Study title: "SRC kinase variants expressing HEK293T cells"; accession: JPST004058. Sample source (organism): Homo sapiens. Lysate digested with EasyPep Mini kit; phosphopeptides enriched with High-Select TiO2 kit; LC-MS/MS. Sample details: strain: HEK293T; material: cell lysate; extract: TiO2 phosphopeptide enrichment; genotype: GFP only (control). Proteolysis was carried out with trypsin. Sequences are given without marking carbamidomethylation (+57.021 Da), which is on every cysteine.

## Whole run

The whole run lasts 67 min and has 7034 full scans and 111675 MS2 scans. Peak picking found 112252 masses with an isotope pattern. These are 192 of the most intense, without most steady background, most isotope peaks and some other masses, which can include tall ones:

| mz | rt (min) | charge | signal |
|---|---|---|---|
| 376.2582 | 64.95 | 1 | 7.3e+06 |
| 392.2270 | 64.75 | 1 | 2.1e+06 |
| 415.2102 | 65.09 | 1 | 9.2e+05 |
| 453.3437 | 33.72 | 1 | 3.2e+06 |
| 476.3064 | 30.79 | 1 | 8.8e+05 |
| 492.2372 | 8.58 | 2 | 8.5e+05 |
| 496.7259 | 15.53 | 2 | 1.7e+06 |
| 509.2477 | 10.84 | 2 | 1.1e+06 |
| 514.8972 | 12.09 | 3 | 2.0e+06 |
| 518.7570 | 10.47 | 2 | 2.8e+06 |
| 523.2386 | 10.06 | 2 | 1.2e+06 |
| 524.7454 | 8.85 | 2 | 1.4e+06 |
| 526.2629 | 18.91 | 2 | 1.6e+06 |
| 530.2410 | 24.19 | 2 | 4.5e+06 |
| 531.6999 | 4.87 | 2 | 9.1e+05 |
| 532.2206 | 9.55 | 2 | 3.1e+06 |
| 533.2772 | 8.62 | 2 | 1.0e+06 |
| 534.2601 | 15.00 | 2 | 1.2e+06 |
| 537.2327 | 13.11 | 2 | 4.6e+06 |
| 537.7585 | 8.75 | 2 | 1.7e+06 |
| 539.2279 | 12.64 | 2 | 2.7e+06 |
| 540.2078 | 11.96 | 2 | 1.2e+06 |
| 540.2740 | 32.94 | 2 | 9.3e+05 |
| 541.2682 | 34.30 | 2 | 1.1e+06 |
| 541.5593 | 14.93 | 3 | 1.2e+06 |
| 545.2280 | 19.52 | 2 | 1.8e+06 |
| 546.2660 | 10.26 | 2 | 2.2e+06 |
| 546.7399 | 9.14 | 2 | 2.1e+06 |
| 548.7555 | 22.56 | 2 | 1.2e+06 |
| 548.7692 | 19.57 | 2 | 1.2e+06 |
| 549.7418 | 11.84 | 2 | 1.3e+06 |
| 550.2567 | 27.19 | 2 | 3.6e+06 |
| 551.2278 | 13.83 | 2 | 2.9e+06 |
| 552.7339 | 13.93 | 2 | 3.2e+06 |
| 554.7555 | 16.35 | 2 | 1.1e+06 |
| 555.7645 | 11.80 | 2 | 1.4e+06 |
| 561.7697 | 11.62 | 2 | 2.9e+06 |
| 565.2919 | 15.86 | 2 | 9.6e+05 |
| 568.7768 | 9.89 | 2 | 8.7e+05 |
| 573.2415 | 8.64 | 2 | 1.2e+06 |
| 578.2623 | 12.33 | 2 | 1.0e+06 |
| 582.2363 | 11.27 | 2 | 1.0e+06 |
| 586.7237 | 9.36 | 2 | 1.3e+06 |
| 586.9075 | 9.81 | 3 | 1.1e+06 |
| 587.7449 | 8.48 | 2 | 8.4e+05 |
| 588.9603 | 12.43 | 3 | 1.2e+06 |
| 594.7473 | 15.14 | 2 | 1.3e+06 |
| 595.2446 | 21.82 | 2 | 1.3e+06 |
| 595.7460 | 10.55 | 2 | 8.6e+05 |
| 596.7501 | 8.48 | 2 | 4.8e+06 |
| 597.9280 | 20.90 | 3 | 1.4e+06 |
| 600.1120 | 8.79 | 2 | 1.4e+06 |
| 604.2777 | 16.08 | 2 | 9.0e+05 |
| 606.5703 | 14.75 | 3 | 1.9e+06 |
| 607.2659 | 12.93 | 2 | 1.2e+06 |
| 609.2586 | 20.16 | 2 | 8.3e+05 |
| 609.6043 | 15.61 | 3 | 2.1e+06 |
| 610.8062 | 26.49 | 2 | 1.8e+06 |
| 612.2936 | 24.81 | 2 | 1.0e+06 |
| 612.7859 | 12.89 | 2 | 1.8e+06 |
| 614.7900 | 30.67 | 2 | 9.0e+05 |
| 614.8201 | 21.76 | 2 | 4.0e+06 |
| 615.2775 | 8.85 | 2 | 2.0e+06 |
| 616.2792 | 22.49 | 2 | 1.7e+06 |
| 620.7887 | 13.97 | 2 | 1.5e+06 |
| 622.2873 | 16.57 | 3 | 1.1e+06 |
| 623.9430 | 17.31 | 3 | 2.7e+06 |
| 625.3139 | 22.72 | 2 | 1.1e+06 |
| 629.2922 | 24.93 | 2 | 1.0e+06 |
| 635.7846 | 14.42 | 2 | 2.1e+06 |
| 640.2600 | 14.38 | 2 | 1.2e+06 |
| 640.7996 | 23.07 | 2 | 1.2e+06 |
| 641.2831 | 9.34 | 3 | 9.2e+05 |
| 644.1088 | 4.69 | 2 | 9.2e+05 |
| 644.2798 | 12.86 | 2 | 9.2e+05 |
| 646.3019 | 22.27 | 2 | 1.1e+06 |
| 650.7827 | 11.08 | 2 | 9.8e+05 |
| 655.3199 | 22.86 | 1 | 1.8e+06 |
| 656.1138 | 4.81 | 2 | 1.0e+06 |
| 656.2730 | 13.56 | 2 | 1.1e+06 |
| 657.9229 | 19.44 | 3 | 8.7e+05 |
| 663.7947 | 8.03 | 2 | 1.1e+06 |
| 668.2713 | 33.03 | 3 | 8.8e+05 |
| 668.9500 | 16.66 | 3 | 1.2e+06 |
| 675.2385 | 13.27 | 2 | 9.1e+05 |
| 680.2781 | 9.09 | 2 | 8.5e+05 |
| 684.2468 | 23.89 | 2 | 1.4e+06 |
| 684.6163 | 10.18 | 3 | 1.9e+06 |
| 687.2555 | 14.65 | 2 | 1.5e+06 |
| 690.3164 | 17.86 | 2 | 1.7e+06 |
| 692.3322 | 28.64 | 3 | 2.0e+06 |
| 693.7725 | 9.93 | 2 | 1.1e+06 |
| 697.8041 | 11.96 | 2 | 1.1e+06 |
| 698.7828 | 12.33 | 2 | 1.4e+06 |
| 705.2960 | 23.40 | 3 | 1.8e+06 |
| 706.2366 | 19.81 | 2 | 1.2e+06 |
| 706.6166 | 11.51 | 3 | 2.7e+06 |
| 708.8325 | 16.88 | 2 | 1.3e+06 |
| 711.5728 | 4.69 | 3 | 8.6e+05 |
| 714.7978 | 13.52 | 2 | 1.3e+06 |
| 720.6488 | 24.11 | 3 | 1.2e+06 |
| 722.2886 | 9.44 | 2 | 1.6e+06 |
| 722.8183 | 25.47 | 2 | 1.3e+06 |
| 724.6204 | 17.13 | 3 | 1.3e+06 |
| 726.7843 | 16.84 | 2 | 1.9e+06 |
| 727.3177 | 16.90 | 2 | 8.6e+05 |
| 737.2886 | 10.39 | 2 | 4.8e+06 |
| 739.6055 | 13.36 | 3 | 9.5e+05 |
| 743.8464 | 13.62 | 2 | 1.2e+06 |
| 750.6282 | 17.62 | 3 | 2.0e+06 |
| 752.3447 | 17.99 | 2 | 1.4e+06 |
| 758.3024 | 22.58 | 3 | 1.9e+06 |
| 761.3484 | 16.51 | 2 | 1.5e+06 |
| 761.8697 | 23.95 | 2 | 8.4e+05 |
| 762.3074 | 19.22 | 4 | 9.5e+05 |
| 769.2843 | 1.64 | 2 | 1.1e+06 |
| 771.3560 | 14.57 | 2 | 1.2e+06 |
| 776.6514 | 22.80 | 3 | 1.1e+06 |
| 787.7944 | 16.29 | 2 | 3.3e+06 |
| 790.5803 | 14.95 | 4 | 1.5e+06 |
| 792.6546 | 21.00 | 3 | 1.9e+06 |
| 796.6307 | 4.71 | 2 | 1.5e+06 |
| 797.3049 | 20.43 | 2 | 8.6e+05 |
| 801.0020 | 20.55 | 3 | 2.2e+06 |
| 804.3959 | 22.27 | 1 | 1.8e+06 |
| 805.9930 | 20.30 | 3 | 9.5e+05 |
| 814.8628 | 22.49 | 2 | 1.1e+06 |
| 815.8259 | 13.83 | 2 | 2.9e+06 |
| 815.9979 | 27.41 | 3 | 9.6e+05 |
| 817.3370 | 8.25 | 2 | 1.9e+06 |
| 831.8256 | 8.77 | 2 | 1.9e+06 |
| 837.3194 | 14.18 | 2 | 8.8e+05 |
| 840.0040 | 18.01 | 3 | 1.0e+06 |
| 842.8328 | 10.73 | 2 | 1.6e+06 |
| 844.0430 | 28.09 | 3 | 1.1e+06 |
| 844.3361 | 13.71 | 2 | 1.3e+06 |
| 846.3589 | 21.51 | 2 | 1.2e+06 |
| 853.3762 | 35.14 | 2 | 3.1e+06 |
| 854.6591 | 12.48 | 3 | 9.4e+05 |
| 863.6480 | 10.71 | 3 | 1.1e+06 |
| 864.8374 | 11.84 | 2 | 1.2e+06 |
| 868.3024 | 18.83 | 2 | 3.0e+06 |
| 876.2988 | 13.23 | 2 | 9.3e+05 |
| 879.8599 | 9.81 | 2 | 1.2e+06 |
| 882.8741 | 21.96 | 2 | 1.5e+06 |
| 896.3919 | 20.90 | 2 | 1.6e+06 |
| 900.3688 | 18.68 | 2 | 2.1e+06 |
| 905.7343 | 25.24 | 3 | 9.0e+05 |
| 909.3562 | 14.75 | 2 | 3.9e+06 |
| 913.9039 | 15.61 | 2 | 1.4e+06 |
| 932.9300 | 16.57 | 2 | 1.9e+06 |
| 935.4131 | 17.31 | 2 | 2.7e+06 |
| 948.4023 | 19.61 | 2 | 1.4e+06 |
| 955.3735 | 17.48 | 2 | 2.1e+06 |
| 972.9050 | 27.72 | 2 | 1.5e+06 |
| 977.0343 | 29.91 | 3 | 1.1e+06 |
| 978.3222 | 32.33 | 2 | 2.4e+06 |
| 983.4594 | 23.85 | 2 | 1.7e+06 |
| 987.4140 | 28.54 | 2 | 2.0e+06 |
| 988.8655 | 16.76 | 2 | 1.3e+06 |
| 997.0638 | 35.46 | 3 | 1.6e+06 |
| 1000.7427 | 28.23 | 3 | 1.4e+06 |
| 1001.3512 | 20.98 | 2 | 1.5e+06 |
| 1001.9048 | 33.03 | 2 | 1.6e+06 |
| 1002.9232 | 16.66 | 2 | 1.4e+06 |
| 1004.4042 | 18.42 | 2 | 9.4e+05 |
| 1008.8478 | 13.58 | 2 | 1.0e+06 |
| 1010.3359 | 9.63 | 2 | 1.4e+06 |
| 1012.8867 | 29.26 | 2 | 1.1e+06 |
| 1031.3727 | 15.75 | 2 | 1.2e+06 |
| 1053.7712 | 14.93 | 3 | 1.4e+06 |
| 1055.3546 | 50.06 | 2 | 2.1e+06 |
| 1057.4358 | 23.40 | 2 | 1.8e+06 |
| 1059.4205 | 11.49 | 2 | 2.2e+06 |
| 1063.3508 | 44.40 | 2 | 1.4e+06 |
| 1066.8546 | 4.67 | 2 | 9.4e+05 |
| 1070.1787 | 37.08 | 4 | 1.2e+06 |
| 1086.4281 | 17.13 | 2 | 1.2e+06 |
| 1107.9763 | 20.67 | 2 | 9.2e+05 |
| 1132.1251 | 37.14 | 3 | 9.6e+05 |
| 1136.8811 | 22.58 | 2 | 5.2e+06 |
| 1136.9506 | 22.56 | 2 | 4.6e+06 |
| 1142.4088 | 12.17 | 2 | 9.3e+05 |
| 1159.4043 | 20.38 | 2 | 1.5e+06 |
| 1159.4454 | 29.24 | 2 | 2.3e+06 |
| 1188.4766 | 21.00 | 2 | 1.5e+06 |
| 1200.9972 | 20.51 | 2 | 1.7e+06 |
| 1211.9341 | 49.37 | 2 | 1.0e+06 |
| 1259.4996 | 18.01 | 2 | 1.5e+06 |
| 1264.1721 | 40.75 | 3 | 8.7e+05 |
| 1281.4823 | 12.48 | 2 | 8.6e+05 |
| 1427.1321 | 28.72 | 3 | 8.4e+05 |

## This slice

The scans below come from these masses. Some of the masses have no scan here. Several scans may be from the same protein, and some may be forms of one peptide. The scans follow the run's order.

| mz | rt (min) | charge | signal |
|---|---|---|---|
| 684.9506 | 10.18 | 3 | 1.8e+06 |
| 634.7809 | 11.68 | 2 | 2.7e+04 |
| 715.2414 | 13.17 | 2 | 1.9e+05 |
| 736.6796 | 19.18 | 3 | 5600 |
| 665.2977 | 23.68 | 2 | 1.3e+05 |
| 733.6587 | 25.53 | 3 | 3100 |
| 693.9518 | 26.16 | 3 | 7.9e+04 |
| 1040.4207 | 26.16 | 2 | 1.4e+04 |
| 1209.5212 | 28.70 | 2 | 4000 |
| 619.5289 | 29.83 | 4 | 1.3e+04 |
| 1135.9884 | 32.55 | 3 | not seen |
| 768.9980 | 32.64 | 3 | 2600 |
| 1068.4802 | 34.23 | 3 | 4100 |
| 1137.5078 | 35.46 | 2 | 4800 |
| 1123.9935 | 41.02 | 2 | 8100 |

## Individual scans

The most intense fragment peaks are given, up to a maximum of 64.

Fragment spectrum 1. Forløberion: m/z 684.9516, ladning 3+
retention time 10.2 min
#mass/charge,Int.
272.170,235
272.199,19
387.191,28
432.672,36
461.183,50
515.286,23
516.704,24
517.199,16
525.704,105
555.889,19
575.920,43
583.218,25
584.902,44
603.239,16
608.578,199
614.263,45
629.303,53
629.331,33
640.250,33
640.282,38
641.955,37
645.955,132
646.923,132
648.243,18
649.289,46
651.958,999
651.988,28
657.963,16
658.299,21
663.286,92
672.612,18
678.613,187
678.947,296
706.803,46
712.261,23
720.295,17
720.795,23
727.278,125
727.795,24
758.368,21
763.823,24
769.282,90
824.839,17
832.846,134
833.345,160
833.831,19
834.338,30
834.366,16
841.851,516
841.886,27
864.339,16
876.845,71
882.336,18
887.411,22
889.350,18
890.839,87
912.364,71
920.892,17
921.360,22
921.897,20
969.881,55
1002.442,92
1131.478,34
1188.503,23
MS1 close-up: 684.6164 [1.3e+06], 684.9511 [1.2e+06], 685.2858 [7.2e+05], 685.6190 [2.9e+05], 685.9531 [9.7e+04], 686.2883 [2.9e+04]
Proposed sequence: IDASKNEEDEGHSNS(ph)SPR at M+1 [0.90]
Marked peaks: 272.170 -> y2, 387.191 -> b4, 432.672 -> y7++, 461.183 -> y8++, 515.286 -> b5, 516.704 -> y9-H2O++, 525.704 -> y9++, 583.218 -> y10++, 584.902 -> y15+++, 608.578 -> y16+++, 629.303 -> y6-H3PO4, 629.331 -> b6, 640.250 -> y5, 646.923 -> y17+++, 651.958 -> precursor-H3PO4+++, 663.286 -> b12++, 678.613 -> precursor-H2O+++, 678.947 -> precursor-NH3+++, 706.803 -> b13++, 712.261 -> y12++, 720.295 -> y13-H3PO4++, 720.795 -> y13-H3PO4++ iso1, 727.278 -> y6, 758.368 -> b7, 763.823 -> b14++, 769.282 -> y13++, 841.851 -> b16-H3PO4++, 864.339 -> y7, 876.845 -> y15++, 887.411 -> b8, 890.839 -> b16++, 912.364 -> y16++, 920.892 -> y17-H3PO4++, 921.360 -> y8, 969.881 -> y17++, 1002.442 -> b9, 1131.478 -> b10, 1188.503 -> b11

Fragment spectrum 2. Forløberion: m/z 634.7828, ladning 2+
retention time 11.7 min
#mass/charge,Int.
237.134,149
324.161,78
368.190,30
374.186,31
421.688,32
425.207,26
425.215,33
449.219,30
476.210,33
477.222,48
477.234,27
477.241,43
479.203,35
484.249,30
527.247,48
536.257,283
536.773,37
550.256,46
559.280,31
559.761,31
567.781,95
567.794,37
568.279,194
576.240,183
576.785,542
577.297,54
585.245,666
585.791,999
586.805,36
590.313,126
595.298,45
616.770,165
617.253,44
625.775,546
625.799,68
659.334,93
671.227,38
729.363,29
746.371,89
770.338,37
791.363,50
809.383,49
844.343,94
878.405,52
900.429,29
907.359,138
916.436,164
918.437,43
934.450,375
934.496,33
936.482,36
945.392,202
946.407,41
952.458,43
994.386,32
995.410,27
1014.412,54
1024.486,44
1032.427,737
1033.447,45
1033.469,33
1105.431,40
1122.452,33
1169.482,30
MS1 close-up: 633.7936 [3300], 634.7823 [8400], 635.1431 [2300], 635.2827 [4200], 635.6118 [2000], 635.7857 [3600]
Proposed sequence: VHSTSS(ph)LDSQK [0.75]; VHSTS(ph)SLDSQK [0.25]
Marked peaks for the first candidate: 237.134 -> b2, 324.161 -> b3, 425.215 -> b4, 477.234 -> y4, 536.257 -> y10-H3PO4++, 576.240 -> y10-H2O++, 585.245 -> y10++, 585.791 -> precursor-H3PO4++, 590.313 -> y5, 625.775 -> precursor-H2O++, 659.334 -> y6-H3PO4, 746.371 -> y7-H3PO4, 809.383 -> b8-H3PO4, 844.343 -> y7, 907.359 -> b8, 934.450 -> y9-H3PO4, 945.392 -> y8, 994.386 -> b9, 1014.412 -> y9-H2O, 1032.427 -> y9, 1105.431 -> b10-NH3, 1122.452 -> b10, 1169.482 -> y10

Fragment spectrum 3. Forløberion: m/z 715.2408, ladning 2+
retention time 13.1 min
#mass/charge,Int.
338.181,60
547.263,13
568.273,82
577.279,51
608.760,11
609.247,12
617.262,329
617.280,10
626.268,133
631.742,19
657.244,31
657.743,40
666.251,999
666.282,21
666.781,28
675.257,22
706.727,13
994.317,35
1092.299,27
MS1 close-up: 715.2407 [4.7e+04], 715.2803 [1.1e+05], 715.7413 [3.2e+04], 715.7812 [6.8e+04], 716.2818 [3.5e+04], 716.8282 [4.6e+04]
Proposed sequence: S(ph)RS(ph)YS(ph)RDYR [0.20]; S(ph)RSY(ph)S(ph)RDYR [0.05]; S(ph)RS(ph)Y(ph)SRDYR [0.05]
Marked peaks for the first candidate: 338.181 -> y2, 631.742 -> y8++, 666.251 -> precursor-H3PO4++, 706.727 -> precursor-NH3++, 994.317 -> b7-H3PO4, 1092.299 -> b7

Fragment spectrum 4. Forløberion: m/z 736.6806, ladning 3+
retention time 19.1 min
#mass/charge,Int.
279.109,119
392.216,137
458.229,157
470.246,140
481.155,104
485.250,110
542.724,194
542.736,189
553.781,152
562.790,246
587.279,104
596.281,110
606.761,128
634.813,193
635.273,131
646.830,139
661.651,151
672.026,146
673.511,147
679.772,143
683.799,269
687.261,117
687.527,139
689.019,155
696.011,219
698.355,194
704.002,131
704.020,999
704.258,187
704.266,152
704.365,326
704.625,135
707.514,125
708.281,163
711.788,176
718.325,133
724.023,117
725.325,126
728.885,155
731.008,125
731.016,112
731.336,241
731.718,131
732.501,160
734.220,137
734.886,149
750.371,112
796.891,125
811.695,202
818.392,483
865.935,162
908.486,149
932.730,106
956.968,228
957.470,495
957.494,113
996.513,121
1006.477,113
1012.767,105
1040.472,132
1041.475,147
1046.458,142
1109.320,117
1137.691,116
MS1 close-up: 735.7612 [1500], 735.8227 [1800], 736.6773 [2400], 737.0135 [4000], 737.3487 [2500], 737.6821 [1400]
Proposed sequence: KS(ph)PSRLS(ph)PAQGPPQPQSSAK [0.65]; KS(ph)PS(ph)RLSPAQGPPQPQSSAK [0.15]; KSPS(ph)RLS(ph)PAQGPPQPQSSAK [0.05]
Marked peaks for the first candidate: 392.216 -> y4, 458.229 -> b8-H3PO4++, 470.246 -> y9++, 542.736 -> b9++, 553.781 -> y11-H2O++, 562.790 -> y11++, 606.761 -> b10++, 634.813 -> b12-H3PO4++, 635.273 -> b11++, 646.830 -> y13++, 683.799 -> b12++, 704.020 -> precursor-H3PO4+++, 718.325 -> internal PSRLS(ph)P, 731.008 -> precursor-NH3+++, 731.336 -> precursor-NH3+++ iso1, 818.392 -> b7-H3PO4, 956.968 -> y18++, 957.470 -> y18++ iso1, 996.513 -> y10, 1040.472 -> y19++

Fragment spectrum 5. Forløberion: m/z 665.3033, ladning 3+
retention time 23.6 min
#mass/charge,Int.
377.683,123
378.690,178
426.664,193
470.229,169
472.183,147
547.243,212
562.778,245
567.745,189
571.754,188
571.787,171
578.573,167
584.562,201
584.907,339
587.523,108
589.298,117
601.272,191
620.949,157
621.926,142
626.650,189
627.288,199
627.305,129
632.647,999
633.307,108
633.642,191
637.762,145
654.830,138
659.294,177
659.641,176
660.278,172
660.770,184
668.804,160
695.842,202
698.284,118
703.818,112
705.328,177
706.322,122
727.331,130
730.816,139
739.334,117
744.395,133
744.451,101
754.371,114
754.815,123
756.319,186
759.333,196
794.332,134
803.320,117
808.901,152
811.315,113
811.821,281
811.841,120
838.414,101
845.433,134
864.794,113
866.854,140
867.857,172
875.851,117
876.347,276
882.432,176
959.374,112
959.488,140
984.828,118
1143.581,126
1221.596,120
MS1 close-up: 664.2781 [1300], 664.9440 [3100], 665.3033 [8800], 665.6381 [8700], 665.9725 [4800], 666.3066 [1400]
Proposed sequence: HLEHAPS(ph)PSDVSNAPEVK [0.55]
Marked peaks: 377.683 -> b7-H3PO4++, 562.778 -> y11-H2O++, 571.787 -> y11++, 632.647 -> precursor-H3PO4+++, 654.830 -> y13-H3PO4++, 659.294 -> precursor-H2O+++, 659.641 -> precursor-NH3+++, 660.278 -> b12-H2O++, 703.818 -> y13++, 730.816 -> y14-NH3++, 739.334 -> y14++, 744.395 -> y7, 754.371 -> b7-H3PO4

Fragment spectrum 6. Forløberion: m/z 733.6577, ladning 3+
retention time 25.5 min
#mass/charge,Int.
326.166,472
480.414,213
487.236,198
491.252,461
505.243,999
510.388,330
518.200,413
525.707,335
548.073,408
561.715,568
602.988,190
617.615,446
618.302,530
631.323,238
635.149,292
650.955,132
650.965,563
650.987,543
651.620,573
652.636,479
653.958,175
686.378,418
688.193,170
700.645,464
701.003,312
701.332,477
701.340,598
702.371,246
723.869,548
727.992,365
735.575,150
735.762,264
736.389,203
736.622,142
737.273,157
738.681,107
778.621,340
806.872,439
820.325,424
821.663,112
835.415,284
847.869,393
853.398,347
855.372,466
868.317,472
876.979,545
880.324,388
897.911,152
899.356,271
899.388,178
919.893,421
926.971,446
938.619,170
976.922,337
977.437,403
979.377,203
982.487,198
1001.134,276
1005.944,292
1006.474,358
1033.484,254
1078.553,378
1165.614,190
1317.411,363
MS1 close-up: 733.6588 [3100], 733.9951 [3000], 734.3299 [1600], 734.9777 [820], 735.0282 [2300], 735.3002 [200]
Proposed sequence: TFLESKEELSHS(ph)PEPCTK [0.85]
Marked peaks: 487.236 -> y4-H2O, 491.252 -> b4, 505.243 -> y4, 518.200 -> y8++, 561.715 -> y9++, 650.955 -> y16+++, 701.003 -> precursor-H3PO4+++, 701.332 -> precursor-H3PO4+++ iso1, 701.340 -> precursor-H3PO4+++ iso1, 727.992 -> precursor-NH3+++, 835.415 -> b7, 847.869 -> b14++, 880.324 -> y7-H2O

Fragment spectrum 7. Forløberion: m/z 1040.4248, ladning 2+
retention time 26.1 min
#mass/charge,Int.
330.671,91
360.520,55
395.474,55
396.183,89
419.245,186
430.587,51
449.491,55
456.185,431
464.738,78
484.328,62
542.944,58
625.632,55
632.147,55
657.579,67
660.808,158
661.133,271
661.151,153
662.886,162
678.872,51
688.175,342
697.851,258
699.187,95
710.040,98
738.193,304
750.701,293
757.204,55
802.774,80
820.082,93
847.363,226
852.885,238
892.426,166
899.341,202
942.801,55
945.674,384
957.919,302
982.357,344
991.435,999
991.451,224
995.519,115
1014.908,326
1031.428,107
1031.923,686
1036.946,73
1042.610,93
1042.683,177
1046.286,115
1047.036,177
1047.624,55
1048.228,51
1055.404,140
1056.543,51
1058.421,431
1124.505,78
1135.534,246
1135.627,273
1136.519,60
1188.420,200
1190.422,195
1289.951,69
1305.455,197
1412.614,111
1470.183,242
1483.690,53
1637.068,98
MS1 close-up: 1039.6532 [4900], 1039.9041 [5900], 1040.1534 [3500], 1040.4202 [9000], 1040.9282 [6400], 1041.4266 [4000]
Proposed sequence: S(ph)RDDLYDQDDSRDFPR [0.90]
Marked peaks: 419.245 -> y3, 456.185 -> b4-H3PO4, 847.363 -> b7-H3PO4, 892.426 -> y7, 991.435 -> precursor-H3PO4++, 1031.428 -> precursor-H2O++, 1031.923 -> precursor-NH3++, 1135.534 -> y9, 1188.420 -> b9

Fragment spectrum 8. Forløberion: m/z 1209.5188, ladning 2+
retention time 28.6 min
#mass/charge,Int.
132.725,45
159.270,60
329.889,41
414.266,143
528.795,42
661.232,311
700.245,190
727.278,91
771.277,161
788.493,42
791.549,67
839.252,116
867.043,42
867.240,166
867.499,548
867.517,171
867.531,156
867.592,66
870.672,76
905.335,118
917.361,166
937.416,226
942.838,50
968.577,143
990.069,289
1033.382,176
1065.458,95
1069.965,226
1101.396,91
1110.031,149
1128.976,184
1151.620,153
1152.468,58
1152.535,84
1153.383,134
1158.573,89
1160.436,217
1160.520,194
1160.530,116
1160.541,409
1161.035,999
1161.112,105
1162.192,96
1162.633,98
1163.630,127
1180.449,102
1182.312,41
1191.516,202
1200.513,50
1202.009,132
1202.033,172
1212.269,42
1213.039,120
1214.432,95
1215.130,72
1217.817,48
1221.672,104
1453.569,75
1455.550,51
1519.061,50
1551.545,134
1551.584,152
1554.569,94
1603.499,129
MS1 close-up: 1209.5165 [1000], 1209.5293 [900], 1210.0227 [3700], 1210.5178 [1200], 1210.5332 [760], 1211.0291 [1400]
Proposed sequence: DEEQSEADAGS(ph)GPPTPGPTTLGPK [0.25]; DEEQS(ph)EADAGSGPPTPGPTTLGPK [0.25]; DEEQSEADAGSGPPT(ph)PGPTTLGPK [0.05]
Marked peaks for the first candidate: 414.266 -> y4, 700.245 -> b6-H2O, 771.277 -> b7-H2O, 867.499 -> y9, 1101.396 -> b11-H3PO4, 1160.530 -> precursor-H3PO4++, 1162.633 -> y12, 1163.630 -> y12 iso1, 1200.513 -> precursor-H2O++, 1453.569 -> b15-H3PO4, 1551.545 -> b15

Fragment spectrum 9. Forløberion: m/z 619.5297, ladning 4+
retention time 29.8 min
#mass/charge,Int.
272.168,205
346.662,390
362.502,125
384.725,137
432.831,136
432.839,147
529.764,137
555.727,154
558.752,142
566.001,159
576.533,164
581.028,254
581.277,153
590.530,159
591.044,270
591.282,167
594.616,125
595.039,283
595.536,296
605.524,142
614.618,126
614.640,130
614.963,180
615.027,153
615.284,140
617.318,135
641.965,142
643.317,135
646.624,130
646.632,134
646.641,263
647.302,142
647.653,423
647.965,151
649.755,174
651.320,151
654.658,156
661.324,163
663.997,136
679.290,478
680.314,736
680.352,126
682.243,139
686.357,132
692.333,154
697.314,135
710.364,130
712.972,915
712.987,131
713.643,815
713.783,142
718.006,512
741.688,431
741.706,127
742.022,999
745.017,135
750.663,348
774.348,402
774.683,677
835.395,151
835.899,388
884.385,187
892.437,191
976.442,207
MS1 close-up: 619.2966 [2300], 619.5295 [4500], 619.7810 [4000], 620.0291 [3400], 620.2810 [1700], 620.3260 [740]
Proposed sequence: GPALT(ph)PIRDEEWGGHSPRS(ph)PR [0.55]; GPALT(ph)PIRDEEWGGHS(ph)PRSPR [0.25]; GPALTPIRDEEWGGHS(ph)PRS(ph)PR [0.10]
Marked peaks for the first candidate: 272.168 -> y2, 346.662 -> y5++, 595.039 -> precursor-H3PO4++++, 615.027 -> precursor-H2O++++, 615.284 -> precursor-NH3++++, 692.333 -> y5, 712.972 -> y17+++, 750.663 -> y18+++, 774.348 -> y19+++, 774.683 -> y19+++ iso1

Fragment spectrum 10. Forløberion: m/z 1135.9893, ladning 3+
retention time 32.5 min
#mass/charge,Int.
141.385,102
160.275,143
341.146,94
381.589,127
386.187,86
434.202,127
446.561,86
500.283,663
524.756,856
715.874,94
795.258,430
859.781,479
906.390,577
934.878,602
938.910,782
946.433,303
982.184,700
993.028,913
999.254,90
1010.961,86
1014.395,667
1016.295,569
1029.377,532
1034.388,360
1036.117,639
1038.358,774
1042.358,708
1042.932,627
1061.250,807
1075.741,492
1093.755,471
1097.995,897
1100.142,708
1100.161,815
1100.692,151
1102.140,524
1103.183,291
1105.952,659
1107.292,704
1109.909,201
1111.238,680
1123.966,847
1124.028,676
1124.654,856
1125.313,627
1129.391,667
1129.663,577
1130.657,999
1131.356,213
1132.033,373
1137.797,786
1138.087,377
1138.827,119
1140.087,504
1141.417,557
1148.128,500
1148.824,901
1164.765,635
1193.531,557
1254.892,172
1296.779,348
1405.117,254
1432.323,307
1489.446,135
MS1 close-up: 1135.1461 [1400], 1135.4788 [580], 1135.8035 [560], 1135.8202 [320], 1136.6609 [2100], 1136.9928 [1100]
Proposed sequence: not identified

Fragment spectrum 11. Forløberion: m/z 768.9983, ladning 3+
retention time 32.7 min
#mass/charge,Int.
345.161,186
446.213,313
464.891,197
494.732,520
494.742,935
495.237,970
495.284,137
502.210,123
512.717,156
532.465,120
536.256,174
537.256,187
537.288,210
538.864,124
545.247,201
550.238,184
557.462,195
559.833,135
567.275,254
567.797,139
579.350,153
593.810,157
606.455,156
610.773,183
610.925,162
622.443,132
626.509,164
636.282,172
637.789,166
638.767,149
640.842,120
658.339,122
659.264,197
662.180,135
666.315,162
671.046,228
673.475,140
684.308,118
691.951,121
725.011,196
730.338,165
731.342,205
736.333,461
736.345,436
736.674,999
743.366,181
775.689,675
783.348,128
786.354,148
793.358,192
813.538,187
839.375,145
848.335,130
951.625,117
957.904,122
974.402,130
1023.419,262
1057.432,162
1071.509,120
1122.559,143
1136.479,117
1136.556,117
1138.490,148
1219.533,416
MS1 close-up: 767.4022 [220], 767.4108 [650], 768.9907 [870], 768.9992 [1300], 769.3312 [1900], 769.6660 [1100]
Proposed sequence: ARS(ph)VDALDDLT(ph)PPSTAESGSR [0.85]
Marked peaks: 345.161 -> y7-H2O++, 446.213 -> y9++, 494.742 -> y10++, 536.256 -> y11-H3PO4++, 659.264 -> b11++, 736.333 -> precursor-H3PO4+++, 736.674 -> precursor-H3PO4+++ iso1, 793.358 -> b7, 1023.419 -> b9, 1057.432 -> b20-NH3++, 1071.509 -> y11-H3PO4, 1219.533 -> b11-H3PO4

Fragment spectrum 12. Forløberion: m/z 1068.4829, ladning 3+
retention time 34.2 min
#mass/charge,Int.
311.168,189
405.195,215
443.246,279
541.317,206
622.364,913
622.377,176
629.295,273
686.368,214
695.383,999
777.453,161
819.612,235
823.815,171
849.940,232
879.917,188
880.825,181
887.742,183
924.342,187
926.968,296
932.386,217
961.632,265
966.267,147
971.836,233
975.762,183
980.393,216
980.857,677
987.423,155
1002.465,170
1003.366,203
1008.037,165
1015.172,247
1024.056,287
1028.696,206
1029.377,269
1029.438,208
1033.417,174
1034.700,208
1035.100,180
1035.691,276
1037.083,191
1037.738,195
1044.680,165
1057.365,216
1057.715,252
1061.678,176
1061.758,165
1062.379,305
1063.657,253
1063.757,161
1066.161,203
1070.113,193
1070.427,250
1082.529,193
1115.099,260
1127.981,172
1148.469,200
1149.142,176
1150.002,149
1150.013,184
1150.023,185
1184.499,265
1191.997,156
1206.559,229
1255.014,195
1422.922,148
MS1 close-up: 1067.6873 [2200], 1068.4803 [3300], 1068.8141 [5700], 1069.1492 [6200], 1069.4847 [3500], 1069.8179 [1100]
Proposed sequence: AEPAS(ph)PDS(ph)PKGSSETETEPPVALAPGPAPTR [0.25]; AEPAS(ph)PDSPKGSS(ph)ETETEPPVALAPGPAPTR [0.05]; AEPAS(ph)PDSPKGS(ph)SETETEPPVALAPGPAPTR [0.05]
Marked peaks for the first candidate: 541.317 -> y5, 622.364 -> y13++, 695.383 -> y7, 971.836 -> b18-H2O++, 980.393 -> b19-H3PO4++, 980.857 -> b18++, 1029.377 -> b19++, 1255.014 -> b24++

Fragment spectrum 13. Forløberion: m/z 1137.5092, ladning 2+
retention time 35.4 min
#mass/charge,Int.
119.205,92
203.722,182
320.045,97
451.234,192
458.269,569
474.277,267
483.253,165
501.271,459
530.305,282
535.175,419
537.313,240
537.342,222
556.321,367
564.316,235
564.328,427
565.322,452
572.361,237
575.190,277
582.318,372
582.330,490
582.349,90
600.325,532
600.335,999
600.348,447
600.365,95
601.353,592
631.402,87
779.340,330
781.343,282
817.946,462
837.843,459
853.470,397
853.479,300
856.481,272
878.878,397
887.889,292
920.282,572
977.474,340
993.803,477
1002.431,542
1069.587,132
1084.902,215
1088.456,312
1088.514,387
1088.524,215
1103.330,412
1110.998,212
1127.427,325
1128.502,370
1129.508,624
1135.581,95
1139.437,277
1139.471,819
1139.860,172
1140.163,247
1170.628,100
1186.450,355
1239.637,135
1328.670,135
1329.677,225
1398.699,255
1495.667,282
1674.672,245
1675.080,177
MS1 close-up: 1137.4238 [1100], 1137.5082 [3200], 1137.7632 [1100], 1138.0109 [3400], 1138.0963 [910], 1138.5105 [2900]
Proposed sequence: GAASTLVPGVSETSAS(ph)PGS(ph)PSVR [0.60]; GAASTLVPGVSETS(ph)ASPGS(ph)PSVR [0.15]; GAASTLVPGVS(ph)ETSASPGS(ph)PSVR [0.05]; GAASTLVPGVSET(ph)SASPGS(ph)PSVR [0.05]
Marked peaks for the first candidate: 458.269 -> y4, 483.253 -> b6-H2O, 501.271 -> b6, 582.330 -> b7-H2O, 600.335 -> b7, 779.340 -> y7, 837.843 -> y16++, 853.479 -> b10, 1088.514 -> precursor-H3PO4++, 1128.502 -> precursor-H2O++, 1328.670 -> b15, 1495.667 -> b16, 1674.672 -> y16

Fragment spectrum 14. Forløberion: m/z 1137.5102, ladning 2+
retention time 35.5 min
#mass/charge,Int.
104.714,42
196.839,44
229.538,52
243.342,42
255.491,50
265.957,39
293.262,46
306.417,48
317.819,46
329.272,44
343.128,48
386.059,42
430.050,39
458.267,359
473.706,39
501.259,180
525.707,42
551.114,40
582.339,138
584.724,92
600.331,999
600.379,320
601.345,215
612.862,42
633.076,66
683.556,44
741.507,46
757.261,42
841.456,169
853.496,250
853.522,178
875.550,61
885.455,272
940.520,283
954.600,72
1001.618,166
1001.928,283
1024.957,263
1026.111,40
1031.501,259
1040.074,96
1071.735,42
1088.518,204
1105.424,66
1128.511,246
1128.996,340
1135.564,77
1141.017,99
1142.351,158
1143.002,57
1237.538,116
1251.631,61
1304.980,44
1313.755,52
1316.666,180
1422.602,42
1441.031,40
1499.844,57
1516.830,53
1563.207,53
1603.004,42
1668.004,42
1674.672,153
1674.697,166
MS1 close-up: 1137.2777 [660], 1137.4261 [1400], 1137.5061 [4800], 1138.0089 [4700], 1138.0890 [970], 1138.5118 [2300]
Proposed sequence: GAASTLVPGVSETSAS(ph)PGS(ph)PSVR [0.20]; GAASTLVPGVSETS(ph)ASPGS(ph)PSVR [0.10]; GAASTLVPGVSETS(ph)AS(ph)PGSPSVR [0.05]; GAASTLVPGVS(ph)ETSASPGS(ph)PSVR [0.05]
Marked peaks for the first candidate: 458.267 -> y4, 501.259 -> b6, 600.331 -> b7, 940.520 -> b11, 1088.518 -> precursor-H3PO4++, 1128.511 -> precursor-H2O++, 1128.996 -> precursor-NH3++, 1422.602 -> y14-H3PO4, 1674.672 -> y16

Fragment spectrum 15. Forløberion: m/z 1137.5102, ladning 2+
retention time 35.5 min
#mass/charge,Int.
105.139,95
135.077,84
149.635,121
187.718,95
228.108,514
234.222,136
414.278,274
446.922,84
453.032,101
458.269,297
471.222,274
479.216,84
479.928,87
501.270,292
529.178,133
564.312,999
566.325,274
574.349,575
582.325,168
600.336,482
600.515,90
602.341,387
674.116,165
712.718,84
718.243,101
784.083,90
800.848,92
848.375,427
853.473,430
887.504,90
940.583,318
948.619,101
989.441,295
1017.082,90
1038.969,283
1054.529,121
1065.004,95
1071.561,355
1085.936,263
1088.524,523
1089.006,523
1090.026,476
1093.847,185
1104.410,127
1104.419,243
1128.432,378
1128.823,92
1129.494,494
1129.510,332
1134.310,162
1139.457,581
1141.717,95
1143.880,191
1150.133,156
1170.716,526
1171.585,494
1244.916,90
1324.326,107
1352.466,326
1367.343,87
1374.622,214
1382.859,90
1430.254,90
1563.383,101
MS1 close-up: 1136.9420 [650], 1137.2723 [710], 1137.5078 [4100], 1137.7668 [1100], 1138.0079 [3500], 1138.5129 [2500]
Proposed sequence: GAASTLVPGVSETSAS(ph)PGS(ph)PSVR [0.75]; GAASTLVPGVSETS(ph)AS(ph)PGSPSVR [0.05]
Marked peaks for the first candidate: 458.269 -> y4, 501.270 -> b6, 582.325 -> b7-H2O, 600.336 -> b7, 848.375 -> y8-H3PO4, 853.473 -> b10, 1088.524 -> precursor-H3PO4++, 1104.410 -> y10

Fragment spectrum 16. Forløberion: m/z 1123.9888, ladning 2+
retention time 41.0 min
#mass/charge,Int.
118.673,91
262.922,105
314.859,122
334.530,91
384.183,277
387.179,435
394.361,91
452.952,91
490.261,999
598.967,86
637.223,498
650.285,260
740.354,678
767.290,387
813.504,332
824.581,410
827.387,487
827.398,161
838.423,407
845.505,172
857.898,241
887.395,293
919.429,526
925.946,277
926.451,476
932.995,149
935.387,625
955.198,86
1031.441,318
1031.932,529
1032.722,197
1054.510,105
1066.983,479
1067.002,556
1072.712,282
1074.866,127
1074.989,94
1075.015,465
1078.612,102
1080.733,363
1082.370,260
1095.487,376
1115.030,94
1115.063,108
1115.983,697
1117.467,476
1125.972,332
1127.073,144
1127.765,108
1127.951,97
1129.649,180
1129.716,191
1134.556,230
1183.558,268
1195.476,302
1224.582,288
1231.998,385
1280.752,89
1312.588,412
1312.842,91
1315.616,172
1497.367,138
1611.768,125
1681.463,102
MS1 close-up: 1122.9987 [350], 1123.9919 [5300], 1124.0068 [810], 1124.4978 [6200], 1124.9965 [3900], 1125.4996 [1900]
Proposed sequence: VSGS(ph)PEQAVEENLSSYSLDR [0.80]; VS(ph)GSPEQAVEENLSSYSLDR [0.10]
Marked peaks for the first candidate: 490.261 -> y4, 637.223 -> b6, 740.354 -> y6, 827.387 -> y7, 935.387 -> b9, 1054.510 -> y9, 1075.015 -> precursor-H3PO4++, 1095.487 -> b11-H3PO4, 1183.558 -> y10, 1312.588 -> y11

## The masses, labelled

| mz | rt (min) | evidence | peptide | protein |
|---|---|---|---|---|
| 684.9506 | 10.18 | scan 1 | IDASKNEEDEGHSNS(ph)SPR at M+1 | HNRNPD |
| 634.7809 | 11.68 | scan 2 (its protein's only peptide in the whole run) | VHSTSS(ph)LDSQK (site uncertain) | SPG11 (rests on one peptide) |
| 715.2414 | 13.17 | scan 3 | S(ph)RS(ph)YS(ph)RDYR (only a guess) | TRA2B, if the peptide is right |
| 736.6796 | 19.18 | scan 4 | KS(ph)PSRLS(ph)PAQGPPQPQSSAK (site uncertain) | WDR91 |
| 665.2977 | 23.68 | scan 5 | HLEHAPS(ph)PSDVSNAPEVK (uncertain) | KDM3A, if the peptide is right |
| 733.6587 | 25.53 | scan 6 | TFLESKEELSHS(ph)PEPCTK | KDM5C |
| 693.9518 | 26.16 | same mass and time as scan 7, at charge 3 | S(ph)RDDLYDQDDSRDFPR | LSR |
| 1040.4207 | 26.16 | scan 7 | S(ph)RDDLYDQDDSRDFPR | LSR |
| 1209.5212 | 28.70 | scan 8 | DEEQSEADAGS(ph)GPPTPGPTTLGPK (only a guess) | SRCAP, if the peptide is right |
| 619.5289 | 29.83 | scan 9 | GPALT(ph)PIRDEEWGGHSPRS(ph)PR (site uncertain) | LSR |
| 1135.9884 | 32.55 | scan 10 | not assigned | - |
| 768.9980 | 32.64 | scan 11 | ARS(ph)VDALDDLT(ph)PPSTAESGSR | LSR |
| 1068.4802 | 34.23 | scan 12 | AEPAS(ph)PDS(ph)PKGSSETETEPPVALAPGPAPTR (only a guess) | ESRRA, if the peptide is right |
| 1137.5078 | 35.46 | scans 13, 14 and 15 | GAASTLVPGVSETSAS(ph)PGS(ph)PSVR (uncertain) | SRCAP, if the peptide is right |
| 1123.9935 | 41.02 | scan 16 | VSGS(ph)PEQAVEENLSSYSLDR (site uncertain) | TACC3 |

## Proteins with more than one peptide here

- Scans 7, 9 and 11: 3 peptides of Lipolysis-stimulated lipoprotein receptor (LSR, Q86X29). These scans cover residues 449-469, 491-511 and 530-545 of its 649 residues.